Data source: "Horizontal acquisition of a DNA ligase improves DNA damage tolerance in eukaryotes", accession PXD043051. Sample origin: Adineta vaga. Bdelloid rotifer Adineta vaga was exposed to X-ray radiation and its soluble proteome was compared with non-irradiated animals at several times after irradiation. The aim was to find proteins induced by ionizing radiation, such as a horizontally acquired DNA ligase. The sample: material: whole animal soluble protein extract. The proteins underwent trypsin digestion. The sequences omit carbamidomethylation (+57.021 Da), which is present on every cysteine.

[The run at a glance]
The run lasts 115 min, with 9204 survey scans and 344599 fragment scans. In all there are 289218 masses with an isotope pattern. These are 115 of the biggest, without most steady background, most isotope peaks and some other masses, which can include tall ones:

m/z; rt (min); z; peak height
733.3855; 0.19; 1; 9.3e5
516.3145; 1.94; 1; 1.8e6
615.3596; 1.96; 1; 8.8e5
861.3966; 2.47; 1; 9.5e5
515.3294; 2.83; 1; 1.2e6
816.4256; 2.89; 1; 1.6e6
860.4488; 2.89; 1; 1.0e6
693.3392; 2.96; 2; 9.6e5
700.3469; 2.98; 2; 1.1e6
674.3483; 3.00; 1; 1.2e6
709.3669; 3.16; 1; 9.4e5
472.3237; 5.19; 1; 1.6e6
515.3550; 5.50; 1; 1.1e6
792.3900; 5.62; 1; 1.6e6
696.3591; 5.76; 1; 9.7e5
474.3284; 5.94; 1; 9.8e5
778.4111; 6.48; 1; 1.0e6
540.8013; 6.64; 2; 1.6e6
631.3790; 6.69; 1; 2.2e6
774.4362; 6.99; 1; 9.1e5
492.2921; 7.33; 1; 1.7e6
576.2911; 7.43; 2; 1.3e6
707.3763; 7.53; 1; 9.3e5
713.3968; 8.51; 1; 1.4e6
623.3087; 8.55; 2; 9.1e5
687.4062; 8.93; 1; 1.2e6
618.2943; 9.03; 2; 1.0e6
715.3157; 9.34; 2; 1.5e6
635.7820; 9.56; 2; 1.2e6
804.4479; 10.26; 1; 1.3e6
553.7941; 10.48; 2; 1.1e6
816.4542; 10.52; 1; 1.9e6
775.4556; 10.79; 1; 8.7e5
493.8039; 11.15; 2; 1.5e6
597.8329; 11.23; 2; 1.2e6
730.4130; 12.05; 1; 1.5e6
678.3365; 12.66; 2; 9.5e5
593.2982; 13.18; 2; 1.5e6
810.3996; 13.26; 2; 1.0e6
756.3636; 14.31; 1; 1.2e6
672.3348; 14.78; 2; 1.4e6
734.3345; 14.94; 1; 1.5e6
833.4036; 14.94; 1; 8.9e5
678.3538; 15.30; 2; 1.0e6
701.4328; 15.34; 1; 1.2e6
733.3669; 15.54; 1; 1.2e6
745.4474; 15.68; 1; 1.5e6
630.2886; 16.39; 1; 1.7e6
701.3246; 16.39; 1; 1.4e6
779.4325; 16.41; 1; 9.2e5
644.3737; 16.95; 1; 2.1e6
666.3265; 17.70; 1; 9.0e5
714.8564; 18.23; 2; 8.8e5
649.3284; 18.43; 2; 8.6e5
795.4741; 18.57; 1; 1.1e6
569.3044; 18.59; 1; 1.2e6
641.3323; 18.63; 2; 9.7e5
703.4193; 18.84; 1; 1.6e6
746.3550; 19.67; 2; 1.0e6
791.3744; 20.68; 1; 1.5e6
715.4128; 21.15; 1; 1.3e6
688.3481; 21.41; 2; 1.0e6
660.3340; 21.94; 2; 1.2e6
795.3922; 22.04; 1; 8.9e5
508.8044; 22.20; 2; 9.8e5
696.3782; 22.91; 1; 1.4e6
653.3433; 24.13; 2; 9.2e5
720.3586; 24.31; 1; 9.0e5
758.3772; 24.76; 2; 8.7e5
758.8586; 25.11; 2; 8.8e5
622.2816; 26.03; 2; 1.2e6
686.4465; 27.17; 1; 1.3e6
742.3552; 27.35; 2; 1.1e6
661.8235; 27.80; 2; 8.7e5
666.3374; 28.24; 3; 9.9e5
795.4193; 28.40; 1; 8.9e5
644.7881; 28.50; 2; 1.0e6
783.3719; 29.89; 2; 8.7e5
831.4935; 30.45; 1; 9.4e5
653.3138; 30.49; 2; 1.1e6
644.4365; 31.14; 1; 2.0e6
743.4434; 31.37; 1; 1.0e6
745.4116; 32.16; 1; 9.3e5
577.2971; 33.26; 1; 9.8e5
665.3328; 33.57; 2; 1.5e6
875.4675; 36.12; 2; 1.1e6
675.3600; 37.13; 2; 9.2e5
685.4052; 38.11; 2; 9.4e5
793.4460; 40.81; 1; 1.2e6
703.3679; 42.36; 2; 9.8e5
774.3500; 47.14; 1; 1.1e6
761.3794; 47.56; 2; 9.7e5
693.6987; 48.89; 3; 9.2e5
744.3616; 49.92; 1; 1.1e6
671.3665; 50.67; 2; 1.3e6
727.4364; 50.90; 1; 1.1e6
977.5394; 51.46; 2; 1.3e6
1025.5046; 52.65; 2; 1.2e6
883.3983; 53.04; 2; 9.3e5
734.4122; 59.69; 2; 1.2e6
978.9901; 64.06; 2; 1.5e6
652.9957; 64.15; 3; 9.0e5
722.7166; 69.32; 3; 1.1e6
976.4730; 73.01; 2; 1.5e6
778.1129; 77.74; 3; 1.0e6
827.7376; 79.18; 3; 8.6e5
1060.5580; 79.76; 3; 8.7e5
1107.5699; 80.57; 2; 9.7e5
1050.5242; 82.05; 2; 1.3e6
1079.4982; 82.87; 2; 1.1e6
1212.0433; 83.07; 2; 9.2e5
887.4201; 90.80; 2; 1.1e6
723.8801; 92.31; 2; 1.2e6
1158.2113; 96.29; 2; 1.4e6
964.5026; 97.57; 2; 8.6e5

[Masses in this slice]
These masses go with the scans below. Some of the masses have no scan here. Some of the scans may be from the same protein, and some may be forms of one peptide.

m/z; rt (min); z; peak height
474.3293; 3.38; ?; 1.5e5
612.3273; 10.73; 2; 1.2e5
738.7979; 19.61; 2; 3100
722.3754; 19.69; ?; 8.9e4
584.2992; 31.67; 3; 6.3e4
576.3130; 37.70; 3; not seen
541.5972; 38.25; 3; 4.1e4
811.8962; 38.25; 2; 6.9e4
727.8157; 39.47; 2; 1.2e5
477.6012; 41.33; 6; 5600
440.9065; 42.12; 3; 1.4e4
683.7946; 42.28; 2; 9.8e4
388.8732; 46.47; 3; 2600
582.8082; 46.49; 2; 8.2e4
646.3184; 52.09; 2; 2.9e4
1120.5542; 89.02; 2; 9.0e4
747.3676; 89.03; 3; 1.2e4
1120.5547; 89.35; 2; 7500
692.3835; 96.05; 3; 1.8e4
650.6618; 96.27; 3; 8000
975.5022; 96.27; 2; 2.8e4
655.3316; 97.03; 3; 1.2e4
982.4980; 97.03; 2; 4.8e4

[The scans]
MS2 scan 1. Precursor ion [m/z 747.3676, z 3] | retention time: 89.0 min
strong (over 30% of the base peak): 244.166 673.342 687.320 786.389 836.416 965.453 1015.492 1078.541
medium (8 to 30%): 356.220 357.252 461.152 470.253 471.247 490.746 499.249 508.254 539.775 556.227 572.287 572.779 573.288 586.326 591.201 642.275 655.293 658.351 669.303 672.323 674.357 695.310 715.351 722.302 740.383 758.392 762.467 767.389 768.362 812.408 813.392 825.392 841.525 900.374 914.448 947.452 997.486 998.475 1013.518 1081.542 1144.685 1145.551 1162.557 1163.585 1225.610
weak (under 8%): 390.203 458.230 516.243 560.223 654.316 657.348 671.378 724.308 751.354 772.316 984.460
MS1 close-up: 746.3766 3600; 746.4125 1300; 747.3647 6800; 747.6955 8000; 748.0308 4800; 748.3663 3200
Plausible peptides: unassigned

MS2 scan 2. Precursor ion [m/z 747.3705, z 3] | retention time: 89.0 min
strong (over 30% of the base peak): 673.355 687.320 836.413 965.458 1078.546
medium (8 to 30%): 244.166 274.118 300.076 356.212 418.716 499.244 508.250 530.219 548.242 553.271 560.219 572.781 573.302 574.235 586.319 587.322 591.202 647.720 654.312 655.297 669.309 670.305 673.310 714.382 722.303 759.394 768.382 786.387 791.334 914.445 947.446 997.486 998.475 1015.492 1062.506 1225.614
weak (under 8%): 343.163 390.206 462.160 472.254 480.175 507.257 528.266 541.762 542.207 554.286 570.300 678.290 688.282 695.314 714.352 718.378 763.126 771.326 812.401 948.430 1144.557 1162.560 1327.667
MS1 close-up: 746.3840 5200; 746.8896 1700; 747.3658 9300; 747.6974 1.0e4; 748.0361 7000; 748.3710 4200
Plausible peptides: unknown

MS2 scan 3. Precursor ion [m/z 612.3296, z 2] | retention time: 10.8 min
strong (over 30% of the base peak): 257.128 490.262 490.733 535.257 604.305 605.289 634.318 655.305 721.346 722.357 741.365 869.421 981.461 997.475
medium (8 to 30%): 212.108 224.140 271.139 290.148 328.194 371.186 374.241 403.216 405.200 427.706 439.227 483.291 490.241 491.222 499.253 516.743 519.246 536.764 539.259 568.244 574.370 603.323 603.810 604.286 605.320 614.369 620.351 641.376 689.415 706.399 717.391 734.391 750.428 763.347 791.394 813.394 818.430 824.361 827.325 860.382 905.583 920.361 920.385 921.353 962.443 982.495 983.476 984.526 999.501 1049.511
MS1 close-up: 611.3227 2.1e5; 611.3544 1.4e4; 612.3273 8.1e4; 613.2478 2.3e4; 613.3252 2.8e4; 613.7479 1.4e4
Plausible peptides:
  LLQQHNSIDR (very high, 99%)
Protein: USP domain-containing protein (EDS130_LOCUS2624, A0A813PMY2, Adineta ricciae)
Identified fragments: 290.15 (y2+) | 371.19 (y6++) | 483.29 (b4+) | 490.24 (y8-H2O++) | 490.26 (y4+) | 490.73 (y8-NH3++) | 499.25 (y8++) | 603.32 (precursor-H2O++) | 603.81 (precursor-NH3++) | 604.31 (y5+) | 620.35 (b5+) | 706.40 (a6+) | 734.39 (b6+) | 741.37 (y6+) | 869.42 (y7+) | 997.48 (y8+)

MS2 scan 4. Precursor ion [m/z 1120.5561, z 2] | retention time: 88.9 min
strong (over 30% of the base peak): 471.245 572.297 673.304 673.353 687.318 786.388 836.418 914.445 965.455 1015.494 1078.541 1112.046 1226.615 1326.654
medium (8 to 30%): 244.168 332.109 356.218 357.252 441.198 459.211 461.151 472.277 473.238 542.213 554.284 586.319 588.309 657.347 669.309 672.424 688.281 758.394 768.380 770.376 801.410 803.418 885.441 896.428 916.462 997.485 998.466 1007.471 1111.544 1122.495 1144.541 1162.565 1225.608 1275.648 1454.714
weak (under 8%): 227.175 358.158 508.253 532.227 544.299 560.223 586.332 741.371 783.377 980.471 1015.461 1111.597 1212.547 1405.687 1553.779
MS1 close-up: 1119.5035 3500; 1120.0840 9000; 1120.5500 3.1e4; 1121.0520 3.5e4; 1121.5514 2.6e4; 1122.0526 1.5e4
Plausible peptides: unassigned

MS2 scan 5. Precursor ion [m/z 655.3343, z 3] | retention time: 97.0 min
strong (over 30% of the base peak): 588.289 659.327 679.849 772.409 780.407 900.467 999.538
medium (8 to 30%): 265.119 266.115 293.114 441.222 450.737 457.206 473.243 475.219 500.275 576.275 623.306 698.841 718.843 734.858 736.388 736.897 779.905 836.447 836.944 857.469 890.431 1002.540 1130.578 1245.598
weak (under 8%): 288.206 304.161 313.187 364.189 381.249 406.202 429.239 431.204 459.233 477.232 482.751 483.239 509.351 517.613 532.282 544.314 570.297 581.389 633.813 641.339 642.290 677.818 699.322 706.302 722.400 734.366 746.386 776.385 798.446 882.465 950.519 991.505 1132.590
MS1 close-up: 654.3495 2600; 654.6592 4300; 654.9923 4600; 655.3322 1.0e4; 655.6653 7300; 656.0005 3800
Plausible peptides: none found

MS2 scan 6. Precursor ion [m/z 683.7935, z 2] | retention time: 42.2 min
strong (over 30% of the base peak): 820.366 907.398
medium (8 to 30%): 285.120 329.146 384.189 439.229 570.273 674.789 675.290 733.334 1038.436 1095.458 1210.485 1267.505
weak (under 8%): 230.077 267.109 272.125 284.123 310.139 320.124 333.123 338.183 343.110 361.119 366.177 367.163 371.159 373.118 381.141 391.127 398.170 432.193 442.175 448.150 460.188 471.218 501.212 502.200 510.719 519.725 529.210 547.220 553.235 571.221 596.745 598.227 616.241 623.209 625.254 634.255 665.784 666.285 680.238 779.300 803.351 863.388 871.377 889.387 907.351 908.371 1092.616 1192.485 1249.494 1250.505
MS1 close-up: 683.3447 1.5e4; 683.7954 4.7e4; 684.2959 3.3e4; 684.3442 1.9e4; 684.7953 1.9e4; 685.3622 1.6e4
Plausible peptides:
  VGDGMSSYMTYR (very high, 99%)
Protein: PX domain-containing protein (XAT740_LOCUS13061, A0A814GLL6, Adineta ricciae)
Identified fragments: 230.08 (internal-GDG) | 272.13 (b3+) | 329.15 (b4+) | 338.18 (y2+) | 361.12 (internal-GDGM) | 391.13 (internal-DGMS) | 432.19 (a5+) | 439.23 (y3+) | 442.18 (b5-H2O+) | 460.19 (b5+) | 510.72 (y8-H2O++) | 519.73 (y8++) | 529.21 (b6-H2O+) | 547.22 (b6+) | 570.27 (y4+) | 596.75 (y10-H2O++) | 616.24 (b7-H2O+) | 625.25 (y11-H2O++) | 634.26 (b7+) | 674.79 (precursor-H2O++) | 675.29 (precursor-NH3++) | 733.33 (y5+) | 779.30 (b8-H2O+) | 803.35 (y6-NH3+) | 820.37 (y6+) | 889.39 (y7-H2O+) | 907.40 (y7+) | 1038.44 (y8+) | 1095.46 (y9+) | 1192.49 (b11+) | 1210.49 (y10+) | 1249.49 (y11-H2O+) | 1250.51 (y11-H2O+ isotope) | 1267.51 (y11+)

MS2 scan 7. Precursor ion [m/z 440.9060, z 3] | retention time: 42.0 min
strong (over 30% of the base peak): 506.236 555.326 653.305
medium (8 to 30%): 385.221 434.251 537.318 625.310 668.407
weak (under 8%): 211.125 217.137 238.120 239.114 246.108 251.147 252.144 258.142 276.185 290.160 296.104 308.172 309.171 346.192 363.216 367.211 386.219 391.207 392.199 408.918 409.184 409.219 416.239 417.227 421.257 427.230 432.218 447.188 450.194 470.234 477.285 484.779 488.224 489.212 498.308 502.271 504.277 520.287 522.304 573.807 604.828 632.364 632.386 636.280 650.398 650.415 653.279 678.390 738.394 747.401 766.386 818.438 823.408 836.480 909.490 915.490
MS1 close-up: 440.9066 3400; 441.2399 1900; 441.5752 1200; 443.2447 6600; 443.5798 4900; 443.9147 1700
Plausible peptides:
  RFSDFLGLHTK (very high, 99%)
Protein: PX domain-containing protein (XAT740_LOCUS13061, A0A814GLL6, Adineta ricciae)
Identified fragments: 239.11 (internal-HT) | 276.19 (a2+) | 308.17 (internal-GLH) | 363.22 (a3+) | 367.21 (y3-H2O+) | 385.22 (y3+) | 391.21 (b3+) | 409.22 (internal-GLHT) | 421.26 (internal-LGLH) | 488.22 (b4-H2O+) | 489.21 (b4-NH3+) | 498.31 (y4+) | 506.24 (b4+) | 537.32 (y5-H2O+) | 555.33 (y5+) | 573.81 (y10-H2O++) | 625.31 (a5+) | 636.28 (b5-NH3+) | 650.40 (y6-H2O+) | 653.31 (b5+) | 668.41 (y6+) | 738.39 (a6+) | 766.39 (b6+) | 823.41 (b7+)

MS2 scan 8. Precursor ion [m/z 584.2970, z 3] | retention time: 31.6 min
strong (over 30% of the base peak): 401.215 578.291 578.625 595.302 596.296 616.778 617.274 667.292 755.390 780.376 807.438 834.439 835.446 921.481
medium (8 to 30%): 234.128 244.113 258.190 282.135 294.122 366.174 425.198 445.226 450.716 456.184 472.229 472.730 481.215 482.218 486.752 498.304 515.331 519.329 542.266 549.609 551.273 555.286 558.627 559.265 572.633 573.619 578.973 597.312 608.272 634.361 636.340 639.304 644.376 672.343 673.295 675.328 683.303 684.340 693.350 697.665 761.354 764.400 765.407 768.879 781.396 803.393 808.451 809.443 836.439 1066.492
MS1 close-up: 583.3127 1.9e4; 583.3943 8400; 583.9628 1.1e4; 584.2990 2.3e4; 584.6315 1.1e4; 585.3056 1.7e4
Plausible peptides:
  SHQQWLHAEDMLKK (high, 90%)
Protein: PX domain-containing protein (XAT740_LOCUS13061, A0A814GLL6, Adineta ricciae)
Identified fragments: 450.72 (b7-NH3++) | 481.22 (b4+) | 519.33 (y4+) | 555.29 (y13+++) | 559.27 (b9++) | 578.29 (precursor-H2O+++) | 578.63 (precursor-NH3+++) | 608.27 (b10-NH3++) | 616.78 (b10++) | 617.27 (b10++ isotope) | 634.36 (y5+) | 639.30 (a5+) | 667.29 (b5+) | 673.30 (b11-H2O++) | 755.39 (y12-NH3++) | 780.38 (b6+) | 834.44 (y7+) | 835.45 (y7+ isotope)

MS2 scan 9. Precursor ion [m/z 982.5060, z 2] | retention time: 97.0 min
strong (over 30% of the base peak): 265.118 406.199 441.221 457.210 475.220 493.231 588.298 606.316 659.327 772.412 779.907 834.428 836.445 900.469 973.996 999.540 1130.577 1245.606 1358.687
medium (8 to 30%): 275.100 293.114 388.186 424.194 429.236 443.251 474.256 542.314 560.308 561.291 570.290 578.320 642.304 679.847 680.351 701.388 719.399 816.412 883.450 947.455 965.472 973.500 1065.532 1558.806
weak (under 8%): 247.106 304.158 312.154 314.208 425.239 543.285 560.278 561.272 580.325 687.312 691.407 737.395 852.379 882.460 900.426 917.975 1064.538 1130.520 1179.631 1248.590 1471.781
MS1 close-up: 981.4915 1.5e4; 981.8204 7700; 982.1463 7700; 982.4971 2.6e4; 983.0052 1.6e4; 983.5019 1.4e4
Plausible peptides: none found

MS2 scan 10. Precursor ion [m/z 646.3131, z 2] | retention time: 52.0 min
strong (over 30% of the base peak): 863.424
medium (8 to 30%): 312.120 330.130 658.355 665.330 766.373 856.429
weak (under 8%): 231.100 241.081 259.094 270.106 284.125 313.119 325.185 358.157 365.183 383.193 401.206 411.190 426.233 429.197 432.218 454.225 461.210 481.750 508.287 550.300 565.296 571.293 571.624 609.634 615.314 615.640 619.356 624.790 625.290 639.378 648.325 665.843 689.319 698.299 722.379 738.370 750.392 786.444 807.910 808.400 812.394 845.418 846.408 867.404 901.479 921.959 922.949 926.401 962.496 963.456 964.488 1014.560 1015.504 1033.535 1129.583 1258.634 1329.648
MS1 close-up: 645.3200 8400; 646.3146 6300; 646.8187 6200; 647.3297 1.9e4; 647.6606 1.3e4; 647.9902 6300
Plausible peptides:
  EEAVPTDFIDR (very high, 99%)
Protein: a variant or close relative of PX domain-containing protein (XAT740_LOCUS13061, A0A814GLL6, Adineta ricciae)
Identified fragments: 231.10 (a2+) | 241.08 (b2-H2O+) | 259.09 (b2+) | 312.12 (b3-H2O+) | 330.13 (b3+) | 401.21 (a4+) | 411.19 (b4-H2O+) | 429.20 (b4+) | 432.22 (y7++) | 481.75 (y8++) | 550.30 (y4+) | 665.33 (y5+) | 689.32 (internal-PTDFID) | 766.37 (y6+) | 845.42 (y7-H2O+) | 846.41 (y7-NH3+) | 863.42 (y7+) | 962.50 (y8+) | 1033.54 (y9+)

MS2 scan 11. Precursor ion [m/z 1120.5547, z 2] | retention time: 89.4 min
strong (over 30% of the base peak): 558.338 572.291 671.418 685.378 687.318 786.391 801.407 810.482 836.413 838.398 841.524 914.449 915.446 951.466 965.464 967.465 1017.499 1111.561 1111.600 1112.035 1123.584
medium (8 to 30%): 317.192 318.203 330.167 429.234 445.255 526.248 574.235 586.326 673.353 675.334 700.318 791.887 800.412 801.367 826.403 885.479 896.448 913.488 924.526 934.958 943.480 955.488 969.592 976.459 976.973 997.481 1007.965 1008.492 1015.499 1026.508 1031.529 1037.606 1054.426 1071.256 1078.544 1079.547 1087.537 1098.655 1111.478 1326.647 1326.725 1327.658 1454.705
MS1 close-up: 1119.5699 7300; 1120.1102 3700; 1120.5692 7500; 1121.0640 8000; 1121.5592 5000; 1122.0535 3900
Plausible peptides: no reliable match

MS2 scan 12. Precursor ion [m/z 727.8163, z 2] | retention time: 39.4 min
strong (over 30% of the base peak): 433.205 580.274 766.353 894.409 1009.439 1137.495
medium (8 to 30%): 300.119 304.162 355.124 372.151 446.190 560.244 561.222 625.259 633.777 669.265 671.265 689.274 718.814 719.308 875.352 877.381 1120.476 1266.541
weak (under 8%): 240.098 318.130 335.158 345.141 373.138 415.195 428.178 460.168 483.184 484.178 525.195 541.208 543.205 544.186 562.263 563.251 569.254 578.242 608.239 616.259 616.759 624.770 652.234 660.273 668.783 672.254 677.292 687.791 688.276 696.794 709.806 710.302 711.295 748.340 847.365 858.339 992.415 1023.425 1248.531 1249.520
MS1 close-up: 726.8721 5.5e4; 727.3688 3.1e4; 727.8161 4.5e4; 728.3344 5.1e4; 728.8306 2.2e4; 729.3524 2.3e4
Plausible peptides:
  TSEQDQWFEER (very high, 99%)
Protein: PX domain-containing protein (XAT740_LOCUS13061, A0A814GLL6, Adineta ricciae)
Identified fragments: 300.12 (b3-H2O+) | 304.16 (y2+) | 318.13 (b3+) | 345.14 (internal-SEQ) | 355.12 (internal-EQD-H2O) | 372.15 (internal-QDQ) | 373.14 (internal-EQD) | 415.20 (y3-H2O+) | 428.18 (b4-H2O+) | 433.21 (y3+) | 446.19 (b4+) | 460.17 (internal-SEQD) | 543.21 (b5-H2O+) | 544.19 (b5-NH3+) | 560.24 (y8-H2O++) | 561.22 (b5+) | 562.26 (y4-H2O+) | 563.25 (y4-NH3+) | 569.25 (y8++) | 580.27 (y4+) | 624.77 (y9-H2O++) | 625.26 (y9-NH3++) | 633.78 (y9++) | 668.78 (y10-NH3++) | 671.27 (b6-H2O+) | 672.25 (b6-NH3+) | 677.29 (y10++) | 689.27 (b6+) | 718.81 (precursor-H2O++) | 748.34 (y5-H2O+) | 766.35 (y5+) | 847.37 (a7+) | 875.35 (b7+) | 877.38 (y6-NH3+) | 894.41 (y6+) | 992.42 (y7-NH3+) | 1009.44 (y7+) | 1120.48 (y8-NH3+) | 1137.50 (y8+) | 1248.53 (y9-H2O+) | 1249.52 (y9-NH3+) | 1266.54 (y9+)

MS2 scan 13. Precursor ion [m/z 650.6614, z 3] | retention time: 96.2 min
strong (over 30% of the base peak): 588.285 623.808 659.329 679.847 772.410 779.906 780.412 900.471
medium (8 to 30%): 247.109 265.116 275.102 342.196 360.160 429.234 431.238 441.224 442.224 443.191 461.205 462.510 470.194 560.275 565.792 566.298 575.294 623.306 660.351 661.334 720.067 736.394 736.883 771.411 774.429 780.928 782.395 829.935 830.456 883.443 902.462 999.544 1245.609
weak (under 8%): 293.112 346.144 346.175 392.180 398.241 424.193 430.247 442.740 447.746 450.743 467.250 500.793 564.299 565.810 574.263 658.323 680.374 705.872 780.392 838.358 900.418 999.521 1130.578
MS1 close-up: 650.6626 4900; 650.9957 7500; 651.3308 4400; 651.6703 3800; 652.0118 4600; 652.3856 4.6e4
Plausible peptides:
  EYVSLLDMVQLAFHER (very high, 99%)
Protein: PX domain-containing protein (XAT740_LOCUS13061, A0A814GLL6, Adineta ricciae)
Identified fragments: 265.12 (a2+) | 275.10 (b2-H2O+) | 293.11 (b2+) | 346.14 (internal-DMV) | 360.16 (internal-LDM) | 392.18 (b3+) | 424.19 (y3-NH3+) | 429.23 (internal-SLLD) | 441.22 (y3+) | 442.22 (y7-NH3++) | 450.74 (y7++) | 461.21 (b4-H2O+) | 565.79 (y9++) | 588.29 (y4+) | 623.31 (y10++) | 659.33 (y5+) | 679.85 (y11++) | 736.39 (y12++) | 772.41 (y6+) | 779.91 (y13++) | 780.41 (y13++ isotope) | 883.44 (y7-NH3+) | 900.47 (y7+) | 902.46 (y15-NH3++) | 999.54 (y8+) | 1130.58 (y9+) | 1245.61 (y10+)

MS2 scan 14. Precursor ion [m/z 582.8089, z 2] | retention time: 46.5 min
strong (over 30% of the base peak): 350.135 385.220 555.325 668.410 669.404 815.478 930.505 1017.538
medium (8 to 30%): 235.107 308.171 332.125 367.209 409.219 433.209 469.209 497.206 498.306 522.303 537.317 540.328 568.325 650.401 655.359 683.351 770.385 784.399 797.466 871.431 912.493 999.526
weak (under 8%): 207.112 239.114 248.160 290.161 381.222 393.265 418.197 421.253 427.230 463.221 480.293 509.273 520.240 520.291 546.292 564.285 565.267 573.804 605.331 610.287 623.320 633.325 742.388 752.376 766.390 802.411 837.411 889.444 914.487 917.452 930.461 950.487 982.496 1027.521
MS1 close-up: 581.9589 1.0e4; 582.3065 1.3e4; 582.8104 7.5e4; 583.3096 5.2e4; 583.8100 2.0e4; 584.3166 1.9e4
Against scan 7, the neutral mass is about 156.09 Da lighter. The peaks in common include that scan's y3+, y4+, y5+ and y6+. Moved by the same mass: scan 7's b4+ to 350.14 (b3+ here), b5+ to 497.21 (b4+ here), b6+ to 610.29 (b5+ here).
Plausible peptides:
  FSDFLGLHTK (very high, 99%)
Protein: PX domain-containing protein (XAT740_LOCUS13061, A0A814GLL6, Adineta ricciae)
Identified fragments: 207.11 (a2+) | 235.11 (b2+) | 239.11 (internal-HT) | 248.16 (y2+) | 308.17 (internal-GLH) | 332.13 (b3-H2O+) | 350.14 (b3+) | 367.21 (y3-H2O+) | 385.22 (y3+) | 409.22 (internal-GLHT) | 421.25 (internal-LGLH) | 433.21 (internal-DFLG) | 463.22 (internal-SDFL) | 469.21 (a4+) | 480.29 (y4-H2O+) | 497.21 (b4+) | 498.31 (y4+) | 509.27 (y9++) | 537.32 (y5-H2O+) | 555.33 (y5+) | 573.80 (precursor-H2O++) | 610.29 (b5+) | 650.40 (y6-H2O+) | 668.41 (y6+) | 797.47 (y7-H2O+) | 815.48 (y7+) | 912.49 (y8-H2O+) | 917.45 (b8+) | 930.51 (y8+) | 999.53 (y9-H2O+) | 1017.54 (y9+)

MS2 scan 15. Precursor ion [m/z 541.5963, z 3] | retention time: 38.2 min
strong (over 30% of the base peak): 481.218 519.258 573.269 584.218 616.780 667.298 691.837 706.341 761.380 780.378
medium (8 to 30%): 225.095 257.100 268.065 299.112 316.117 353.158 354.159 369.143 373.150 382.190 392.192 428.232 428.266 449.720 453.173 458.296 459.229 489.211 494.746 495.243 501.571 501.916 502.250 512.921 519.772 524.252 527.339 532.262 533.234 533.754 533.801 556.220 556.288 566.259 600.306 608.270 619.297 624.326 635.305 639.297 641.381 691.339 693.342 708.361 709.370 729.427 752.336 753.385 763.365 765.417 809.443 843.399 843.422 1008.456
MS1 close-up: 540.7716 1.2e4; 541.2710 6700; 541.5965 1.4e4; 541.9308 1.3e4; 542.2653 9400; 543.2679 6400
Against scan 8, the neutral mass is about 128.10 Da lighter. Shared peaks include scan 8's b4+, b5+, b6+ and b10++. Moved by the same mass: that scan's y7+ to 706.34 (y6+ here).
Plausible peptides:
  SHQQWLHAEDMLK (very high, 99%)
Protein: PX domain-containing protein (XAT740_LOCUS13061, A0A814GLL6, Adineta ricciae)
Identified fragments: 225.10 (b2+) | 316.12 (internal-AED) | 353.16 (b3+) | 428.23 (internal-QWL) | 453.17 (internal-HAED) | 459.23 (b7++) | 481.22 (b4+) | 494.75 (b8++) | 495.24 (b8++ isotope) | 556.29 (internal-QQWL) | 608.27 (b10-NH3++) | 616.78 (b10++) | 635.31 (y5+) | 639.30 (a5+) | 667.30 (b5+) | 691.34 (y11-NH3++) | 691.84 (y11-NH3++ isotope) | 706.34 (y6+) | 763.37 (b6-NH3+) | 780.38 (b6+) | 843.40 (y7+)

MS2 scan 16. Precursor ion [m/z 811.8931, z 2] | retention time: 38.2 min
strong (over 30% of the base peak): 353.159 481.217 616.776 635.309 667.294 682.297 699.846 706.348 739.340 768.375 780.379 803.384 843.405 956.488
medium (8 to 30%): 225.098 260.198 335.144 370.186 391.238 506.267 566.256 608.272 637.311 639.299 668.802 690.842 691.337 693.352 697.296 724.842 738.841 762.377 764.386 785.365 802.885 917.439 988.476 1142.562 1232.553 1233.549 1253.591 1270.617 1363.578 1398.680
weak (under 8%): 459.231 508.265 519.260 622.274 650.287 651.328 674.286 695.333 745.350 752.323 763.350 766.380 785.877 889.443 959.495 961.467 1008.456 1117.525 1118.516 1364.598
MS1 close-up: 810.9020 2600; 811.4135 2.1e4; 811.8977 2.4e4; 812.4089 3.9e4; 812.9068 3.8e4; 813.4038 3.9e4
The same neutral mass as scan 15, at another charge and at about the same time. Recurring here: that scan's b4+, b5+, b6+, b7++, b10++, y5+, y6+ and y7+.
Plausible peptides:
  SHQQWLHAEDMLK (very high, 99%)
Protein: PX domain-containing protein (XAT740_LOCUS13061, A0A814GLL6, Adineta ricciae)
Identified fragments: 225.10 (b2+) | 260.20 (y2+) | 335.14 (b3-H2O+) | 353.16 (b3+) | 391.24 (y3+) | 459.23 (b7++) | 481.22 (b4+) | 506.27 (y4+) | 508.27 (internal-WLHA) | 608.27 (b10-NH3++) | 616.78 (b10++) | 635.31 (y5+) | 639.30 (a5+) | 667.29 (b5+) | 682.30 (b11++) | 690.84 (y11-H2O++) | 691.34 (y11-NH3++) | 699.85 (y11++) | 706.35 (y6+) | 738.84 (b12++) | 739.34 (b12++ isotope) | 762.38 (b6-H2O+) | 763.35 (b6-NH3+) | 768.38 (y12++) | 780.38 (b6+) | 802.89 (precursor-H2O++) | 803.38 (precursor-NH3++) | 843.41 (y7+) | 889.44 (a7+) | 917.44 (b7+) | 956.49 (y8+) | 988.48 (b8+) | 1117.53 (b9+) | 1142.56 (y9+) | 1232.55 (b10+) | 1233.55 (b10+ isotope) | 1253.59 (y10-NH3+) | 1270.62 (y10+) | 1363.58 (b11+) | 1398.68 (y11+)

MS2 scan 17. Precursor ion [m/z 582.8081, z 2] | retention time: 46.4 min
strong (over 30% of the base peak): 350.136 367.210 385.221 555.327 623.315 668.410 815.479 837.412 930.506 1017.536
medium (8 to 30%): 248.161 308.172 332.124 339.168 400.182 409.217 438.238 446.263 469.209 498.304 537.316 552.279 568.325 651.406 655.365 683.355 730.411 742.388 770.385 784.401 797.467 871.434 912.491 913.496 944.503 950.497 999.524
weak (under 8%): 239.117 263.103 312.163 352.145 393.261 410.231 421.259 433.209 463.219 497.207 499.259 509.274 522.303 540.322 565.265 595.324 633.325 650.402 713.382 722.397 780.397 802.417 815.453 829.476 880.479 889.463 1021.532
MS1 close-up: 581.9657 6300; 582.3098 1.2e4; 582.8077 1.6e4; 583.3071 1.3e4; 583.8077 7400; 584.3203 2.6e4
Same precursor as scan 14 and at about the same time. The peaks in common include scan 14's y3+, y4+, y5+, y6+, y7+, y8+, y9+ and y9++.
Plausible peptides:
  FSDFLGLHTK (very high, 99%)
Protein: PX domain-containing protein (XAT740_LOCUS13061, A0A814GLL6, Adineta ricciae)
Identified fragments: 239.12 (internal-HT) | 248.16 (y2+) | 263.10 (internal-DF) | 308.17 (internal-GLH) | 332.12 (b3-H2O+) | 350.14 (b3+) | 367.21 (y3-H2O+) | 385.22 (y3+) | 421.26 (internal-LGLH) | 433.21 (internal-DFLG) | 463.22 (internal-SDFL) | 469.21 (a4+) | 497.21 (b4+) | 498.30 (y4+) | 509.27 (y9++) | 537.32 (y5-H2O+) | 555.33 (y5+) | 650.40 (y6-H2O+) | 668.41 (y6+) | 780.40 (b7+) | 797.47 (y7-H2O+) | 815.48 (y7+) | 912.49 (y8-H2O+) | 930.51 (y8+) | 999.52 (y9-H2O+) | 1017.54 (y9+)

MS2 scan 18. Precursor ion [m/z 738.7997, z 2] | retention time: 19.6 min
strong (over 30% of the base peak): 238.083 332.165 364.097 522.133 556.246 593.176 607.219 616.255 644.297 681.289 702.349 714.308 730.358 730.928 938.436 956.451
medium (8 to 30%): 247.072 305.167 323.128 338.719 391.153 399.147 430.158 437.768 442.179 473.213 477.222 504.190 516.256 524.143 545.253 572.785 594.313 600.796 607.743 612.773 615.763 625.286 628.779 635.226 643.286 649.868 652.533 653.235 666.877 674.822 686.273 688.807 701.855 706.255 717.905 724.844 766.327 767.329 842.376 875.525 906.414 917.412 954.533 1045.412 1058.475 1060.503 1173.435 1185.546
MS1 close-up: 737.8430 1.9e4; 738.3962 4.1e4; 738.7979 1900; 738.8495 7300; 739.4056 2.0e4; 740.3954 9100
Plausible peptides:
  DMCDLQASHDER (very high, 99%)
Protein: USP domain-containing protein (EDS130_LOCUS2624, A0A813PMY2, Adineta ricciae)
Identified fragments: 247.07 (b2+) | 522.13 (b4+) | 556.25 (y4+) | 607.22 (a5+) | 615.76 (y10++) | 635.23 (b5+) | 643.29 (y5+) | 681.29 (y11++) | 714.31 (y6+) | 842.38 (y7+) | 938.44 (y8-NH3+) | 1173.44 (b10+)

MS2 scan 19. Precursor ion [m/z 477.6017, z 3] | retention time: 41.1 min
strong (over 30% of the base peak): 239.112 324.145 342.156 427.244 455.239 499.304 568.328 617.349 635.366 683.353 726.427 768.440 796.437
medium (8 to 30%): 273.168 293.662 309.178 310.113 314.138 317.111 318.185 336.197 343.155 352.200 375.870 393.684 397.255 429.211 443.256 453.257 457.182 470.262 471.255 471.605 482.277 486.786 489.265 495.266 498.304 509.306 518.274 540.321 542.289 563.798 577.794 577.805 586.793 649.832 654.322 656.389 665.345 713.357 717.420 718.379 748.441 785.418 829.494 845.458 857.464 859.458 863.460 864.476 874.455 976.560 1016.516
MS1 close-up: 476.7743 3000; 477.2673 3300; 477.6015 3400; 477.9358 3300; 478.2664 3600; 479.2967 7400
Plausible peptides:
  HGFVLELHTHLK (moderate, 70%)
  HGFLVELHTHLK (very low, 15%)
Two adjacent residues could be the other way round.
Protein: PX domain-containing protein (XAT740_LOCUS13061, A0A814GLL6, Adineta ricciae), if the peptide is right
Identified fragments for the first candidate: 309.18 (y5-H2O++) | 318.19 (y5++) | 324.15 (b3-H2O+) | 342.16 (b3+) | 352.20 (internal-LHT) | 397.26 (y3+) | 486.79 (y8-H2O++) | 498.30 (y4+) | 617.35 (y5-H2O+) | 635.37 (y5+) | 665.35 (b6-H2O+) | 683.35 (b6+) | 748.44 (y6+) | 768.44 (a7+) | 796.44 (b7+)

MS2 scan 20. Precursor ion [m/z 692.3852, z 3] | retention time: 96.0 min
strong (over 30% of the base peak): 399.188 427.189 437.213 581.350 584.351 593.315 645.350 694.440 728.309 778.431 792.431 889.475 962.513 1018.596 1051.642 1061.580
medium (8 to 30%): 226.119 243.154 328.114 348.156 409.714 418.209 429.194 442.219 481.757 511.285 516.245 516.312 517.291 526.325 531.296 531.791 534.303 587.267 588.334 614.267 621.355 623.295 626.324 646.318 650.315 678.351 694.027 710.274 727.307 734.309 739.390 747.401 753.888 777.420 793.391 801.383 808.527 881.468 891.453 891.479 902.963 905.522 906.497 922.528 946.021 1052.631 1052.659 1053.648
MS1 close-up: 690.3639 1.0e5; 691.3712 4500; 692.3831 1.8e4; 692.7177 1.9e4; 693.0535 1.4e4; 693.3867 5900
Plausible peptides: not identified

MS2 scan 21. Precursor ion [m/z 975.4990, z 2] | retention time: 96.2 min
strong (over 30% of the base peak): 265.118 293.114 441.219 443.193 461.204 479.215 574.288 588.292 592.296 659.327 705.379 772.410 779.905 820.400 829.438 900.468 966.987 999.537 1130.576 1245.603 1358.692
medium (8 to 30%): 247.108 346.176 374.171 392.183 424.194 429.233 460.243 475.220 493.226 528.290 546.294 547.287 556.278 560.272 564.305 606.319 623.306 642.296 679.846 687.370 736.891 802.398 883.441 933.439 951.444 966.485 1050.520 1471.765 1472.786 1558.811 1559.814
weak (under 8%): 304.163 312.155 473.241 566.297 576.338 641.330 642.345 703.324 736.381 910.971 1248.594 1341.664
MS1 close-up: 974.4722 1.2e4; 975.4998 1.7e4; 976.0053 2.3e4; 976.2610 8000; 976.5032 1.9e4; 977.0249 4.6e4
Same neutral mass as scan 13, in a different charge state and at about the same time. Recurring here: scan 13's y7+, y8+, y9+, y10+, y10++, y11++, y12++ and y13++.
Plausible peptides:
  EYVSLLDMVQLAFHER (very high, 99%)
Protein: PX domain-containing protein (XAT740_LOCUS13061, A0A814GLL6, Adineta ricciae)
Identified fragments: 265.12 (a2+) | 293.11 (b2+) | 304.16 (y2+) | 374.17 (b3-H2O+) | 392.18 (b3+) | 424.19 (y3-NH3+) | 429.23 (internal-SLLD) | 441.22 (y3+) | 461.20 (b4-H2O+) | 473.24 (internal-LLDM) | 479.22 (b4+) | 564.31 (a5+) | 574.29 (b5-H2O+) | 588.29 (y4+) | 592.30 (b5+) | 623.31 (y10++) | 642.30 (y5-NH3+) | 659.33 (y5+) | 679.85 (y11++) | 687.37 (b6-H2O+) | 705.38 (b6+) | 736.38 (y12++) | 772.41 (y6+) | 779.91 (y13++) | 802.40 (b7-H2O+) | 820.40 (b7+) | 829.44 (y14++) | 883.44 (y7-NH3+) | 900.47 (y7+) | 910.97 (y15++) | 933.44 (b8-H2O+) | 951.44 (b8+) | 966.49 (precursor-H2O++) | 966.99 (precursor-NH3++) | 999.54 (y8+) | 1050.52 (b9+) | 1130.58 (y9+) | 1245.60 (y10+) | 1341.66 (y11-NH3+) | 1358.69 (y11+) | 1471.77 (y12+) | 1558.81 (y13+) | 1559.81 (y13+ isotope)

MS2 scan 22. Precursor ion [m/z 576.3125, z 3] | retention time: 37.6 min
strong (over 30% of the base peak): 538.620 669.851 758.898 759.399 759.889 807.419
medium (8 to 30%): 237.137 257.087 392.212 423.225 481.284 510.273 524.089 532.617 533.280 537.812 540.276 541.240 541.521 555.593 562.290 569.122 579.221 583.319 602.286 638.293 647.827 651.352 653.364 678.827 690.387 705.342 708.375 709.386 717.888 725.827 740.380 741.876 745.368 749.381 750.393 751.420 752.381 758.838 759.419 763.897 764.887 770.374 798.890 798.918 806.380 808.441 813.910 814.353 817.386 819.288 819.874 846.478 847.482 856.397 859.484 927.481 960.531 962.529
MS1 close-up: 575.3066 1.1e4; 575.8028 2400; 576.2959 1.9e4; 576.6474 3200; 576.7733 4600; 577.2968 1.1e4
Plausible peptides:
  LPTNNNLNRPGIFEK (very high, 99%)
Protein: USP domain-containing protein (EDS130_LOCUS2624, A0A813PMY2, Adineta ricciae)
Identified fragments: 423.23 (y3+) | 510.27 (b9-H2O++) | 538.62 (y14+++) | 540.28 (b5+) | 541.24 (internal-PTNNN) | 651.35 (y11++) | 690.39 (y6+) | 708.38 (y12++) | 717.89 (b13-NH3++) | 749.38 (b7-H2O+) | 750.39 (y13-NH3++) | 758.90 (y13++) | 759.40 (y13++ isotope) | 798.92 (y14-NH3++) | 807.42 (y14++) | 846.48 (y7+) | 960.53 (y8+)

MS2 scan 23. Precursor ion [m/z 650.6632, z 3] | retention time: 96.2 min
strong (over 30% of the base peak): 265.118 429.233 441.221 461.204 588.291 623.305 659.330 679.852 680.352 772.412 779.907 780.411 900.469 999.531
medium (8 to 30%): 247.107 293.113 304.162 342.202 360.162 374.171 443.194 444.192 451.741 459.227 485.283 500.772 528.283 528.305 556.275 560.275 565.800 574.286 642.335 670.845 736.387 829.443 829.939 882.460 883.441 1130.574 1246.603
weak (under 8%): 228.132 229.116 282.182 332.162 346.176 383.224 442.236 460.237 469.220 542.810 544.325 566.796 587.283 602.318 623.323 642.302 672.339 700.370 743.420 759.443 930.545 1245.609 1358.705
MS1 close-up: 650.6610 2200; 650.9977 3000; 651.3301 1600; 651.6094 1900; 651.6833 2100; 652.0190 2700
Same precursor as scan 13 and at about the same time. Recurring here: scan 13's y8+, y9+, y9++, y10+, y10++, y11++, y12++ and y13++.
Plausible peptides:
  EYVSLLDMVQLAFHER (very high, 99%)
Protein: PX domain-containing protein (XAT740_LOCUS13061, A0A814GLL6, Adineta ricciae)
Identified fragments: 265.12 (a2+) | 293.11 (b2+) | 304.16 (y2+) | 342.20 (internal-LLD) | 360.16 (internal-LDM) | 374.17 (b3-H2O+) | 429.23 (internal-SLLD) | 441.22 (y3+) | 459.23 (internal-LDMV) | 461.20 (b4-H2O+) | 565.80 (y9++) | 574.29 (b5-H2O+) | 588.29 (y4+) | 623.31 (y10++) | 642.30 (y5-NH3+) | 659.33 (y5+) | 670.85 (y11-H2O++) | 679.85 (y11++) | 680.35 (y11++ isotope) | 736.39 (y12++) | 772.41 (y6+) | 779.91 (y13++) | 780.41 (y13++ isotope) | 829.44 (y14++) | 829.94 (y14++ isotope) | 882.46 (y7-H2O+) | 883.44 (y7-NH3+) | 900.47 (y7+) | 999.53 (y8+) | 1130.57 (y9+) | 1245.61 (y10+) | 1358.71 (y11+)

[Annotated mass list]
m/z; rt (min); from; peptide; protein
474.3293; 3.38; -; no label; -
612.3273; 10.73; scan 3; LLQQHNSIDR; USP domain-containing protein (A0A813PMY2)
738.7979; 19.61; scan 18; DMCDLQASHDER; USP domain-containing protein (A0A813PMY2)
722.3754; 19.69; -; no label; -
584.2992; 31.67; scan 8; SHQQWLHAEDMLKK; PX domain-containing protein (A0A814GLL6)
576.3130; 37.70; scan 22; LPTNNNLNRPGIFEK; USP domain-containing protein (A0A813PMY2)
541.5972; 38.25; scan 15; SHQQWLHAEDMLK; PX domain-containing protein (A0A814GLL6)
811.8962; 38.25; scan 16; SHQQWLHAEDMLK; PX domain-containing protein (A0A814GLL6)
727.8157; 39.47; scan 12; TSEQDQWFEER; PX domain-containing protein (A0A814GLL6)
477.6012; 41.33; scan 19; HGFVLELHTHLK (uncertain); PX domain-containing protein (A0A814GLL6), if the peptide is right
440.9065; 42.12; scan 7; RFSDFLGLHTK; PX domain-containing protein (A0A814GLL6)
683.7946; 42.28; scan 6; VGDGMSSYMTYR; PX domain-containing protein (A0A814GLL6)
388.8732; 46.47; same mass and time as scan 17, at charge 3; FSDFLGLHTK; PX domain-containing protein (A0A814GLL6)
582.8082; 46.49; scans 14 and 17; FSDFLGLHTK; PX domain-containing protein (A0A814GLL6)
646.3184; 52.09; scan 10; EEAVPTDFIDR; a variant or close relative of PX domain-containing protein (A0A814GLL6)
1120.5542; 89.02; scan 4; no label; -
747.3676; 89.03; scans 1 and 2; no label; -
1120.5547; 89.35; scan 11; no label; -
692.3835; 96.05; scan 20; no label; -
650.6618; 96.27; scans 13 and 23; EYVSLLDMVQLAFHER; PX domain-containing protein (A0A814GLL6)
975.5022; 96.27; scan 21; EYVSLLDMVQLAFHER; PX domain-containing protein (A0A814GLL6)
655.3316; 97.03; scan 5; no label; -
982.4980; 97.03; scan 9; no label; -

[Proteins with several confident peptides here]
- Scans 3, 18 and 22: 3 peptides of USP domain-containing protein (EDS130_LOCUS2624, A0A813PMY2, Adineta ricciae). These scans cover residues 2304-2313, 3009-3023 and 3531-3542 of its 4028 residues.
- Scans 6, 7, 8, 10, 12, 13, 14, 15, 16, 17, 21 and 23: 8 peptides of PX domain-containing protein (XAT740_LOCUS13061, A0A814GLL6, Adineta ricciae) or of its close relatives. Scan 19 may belong here too.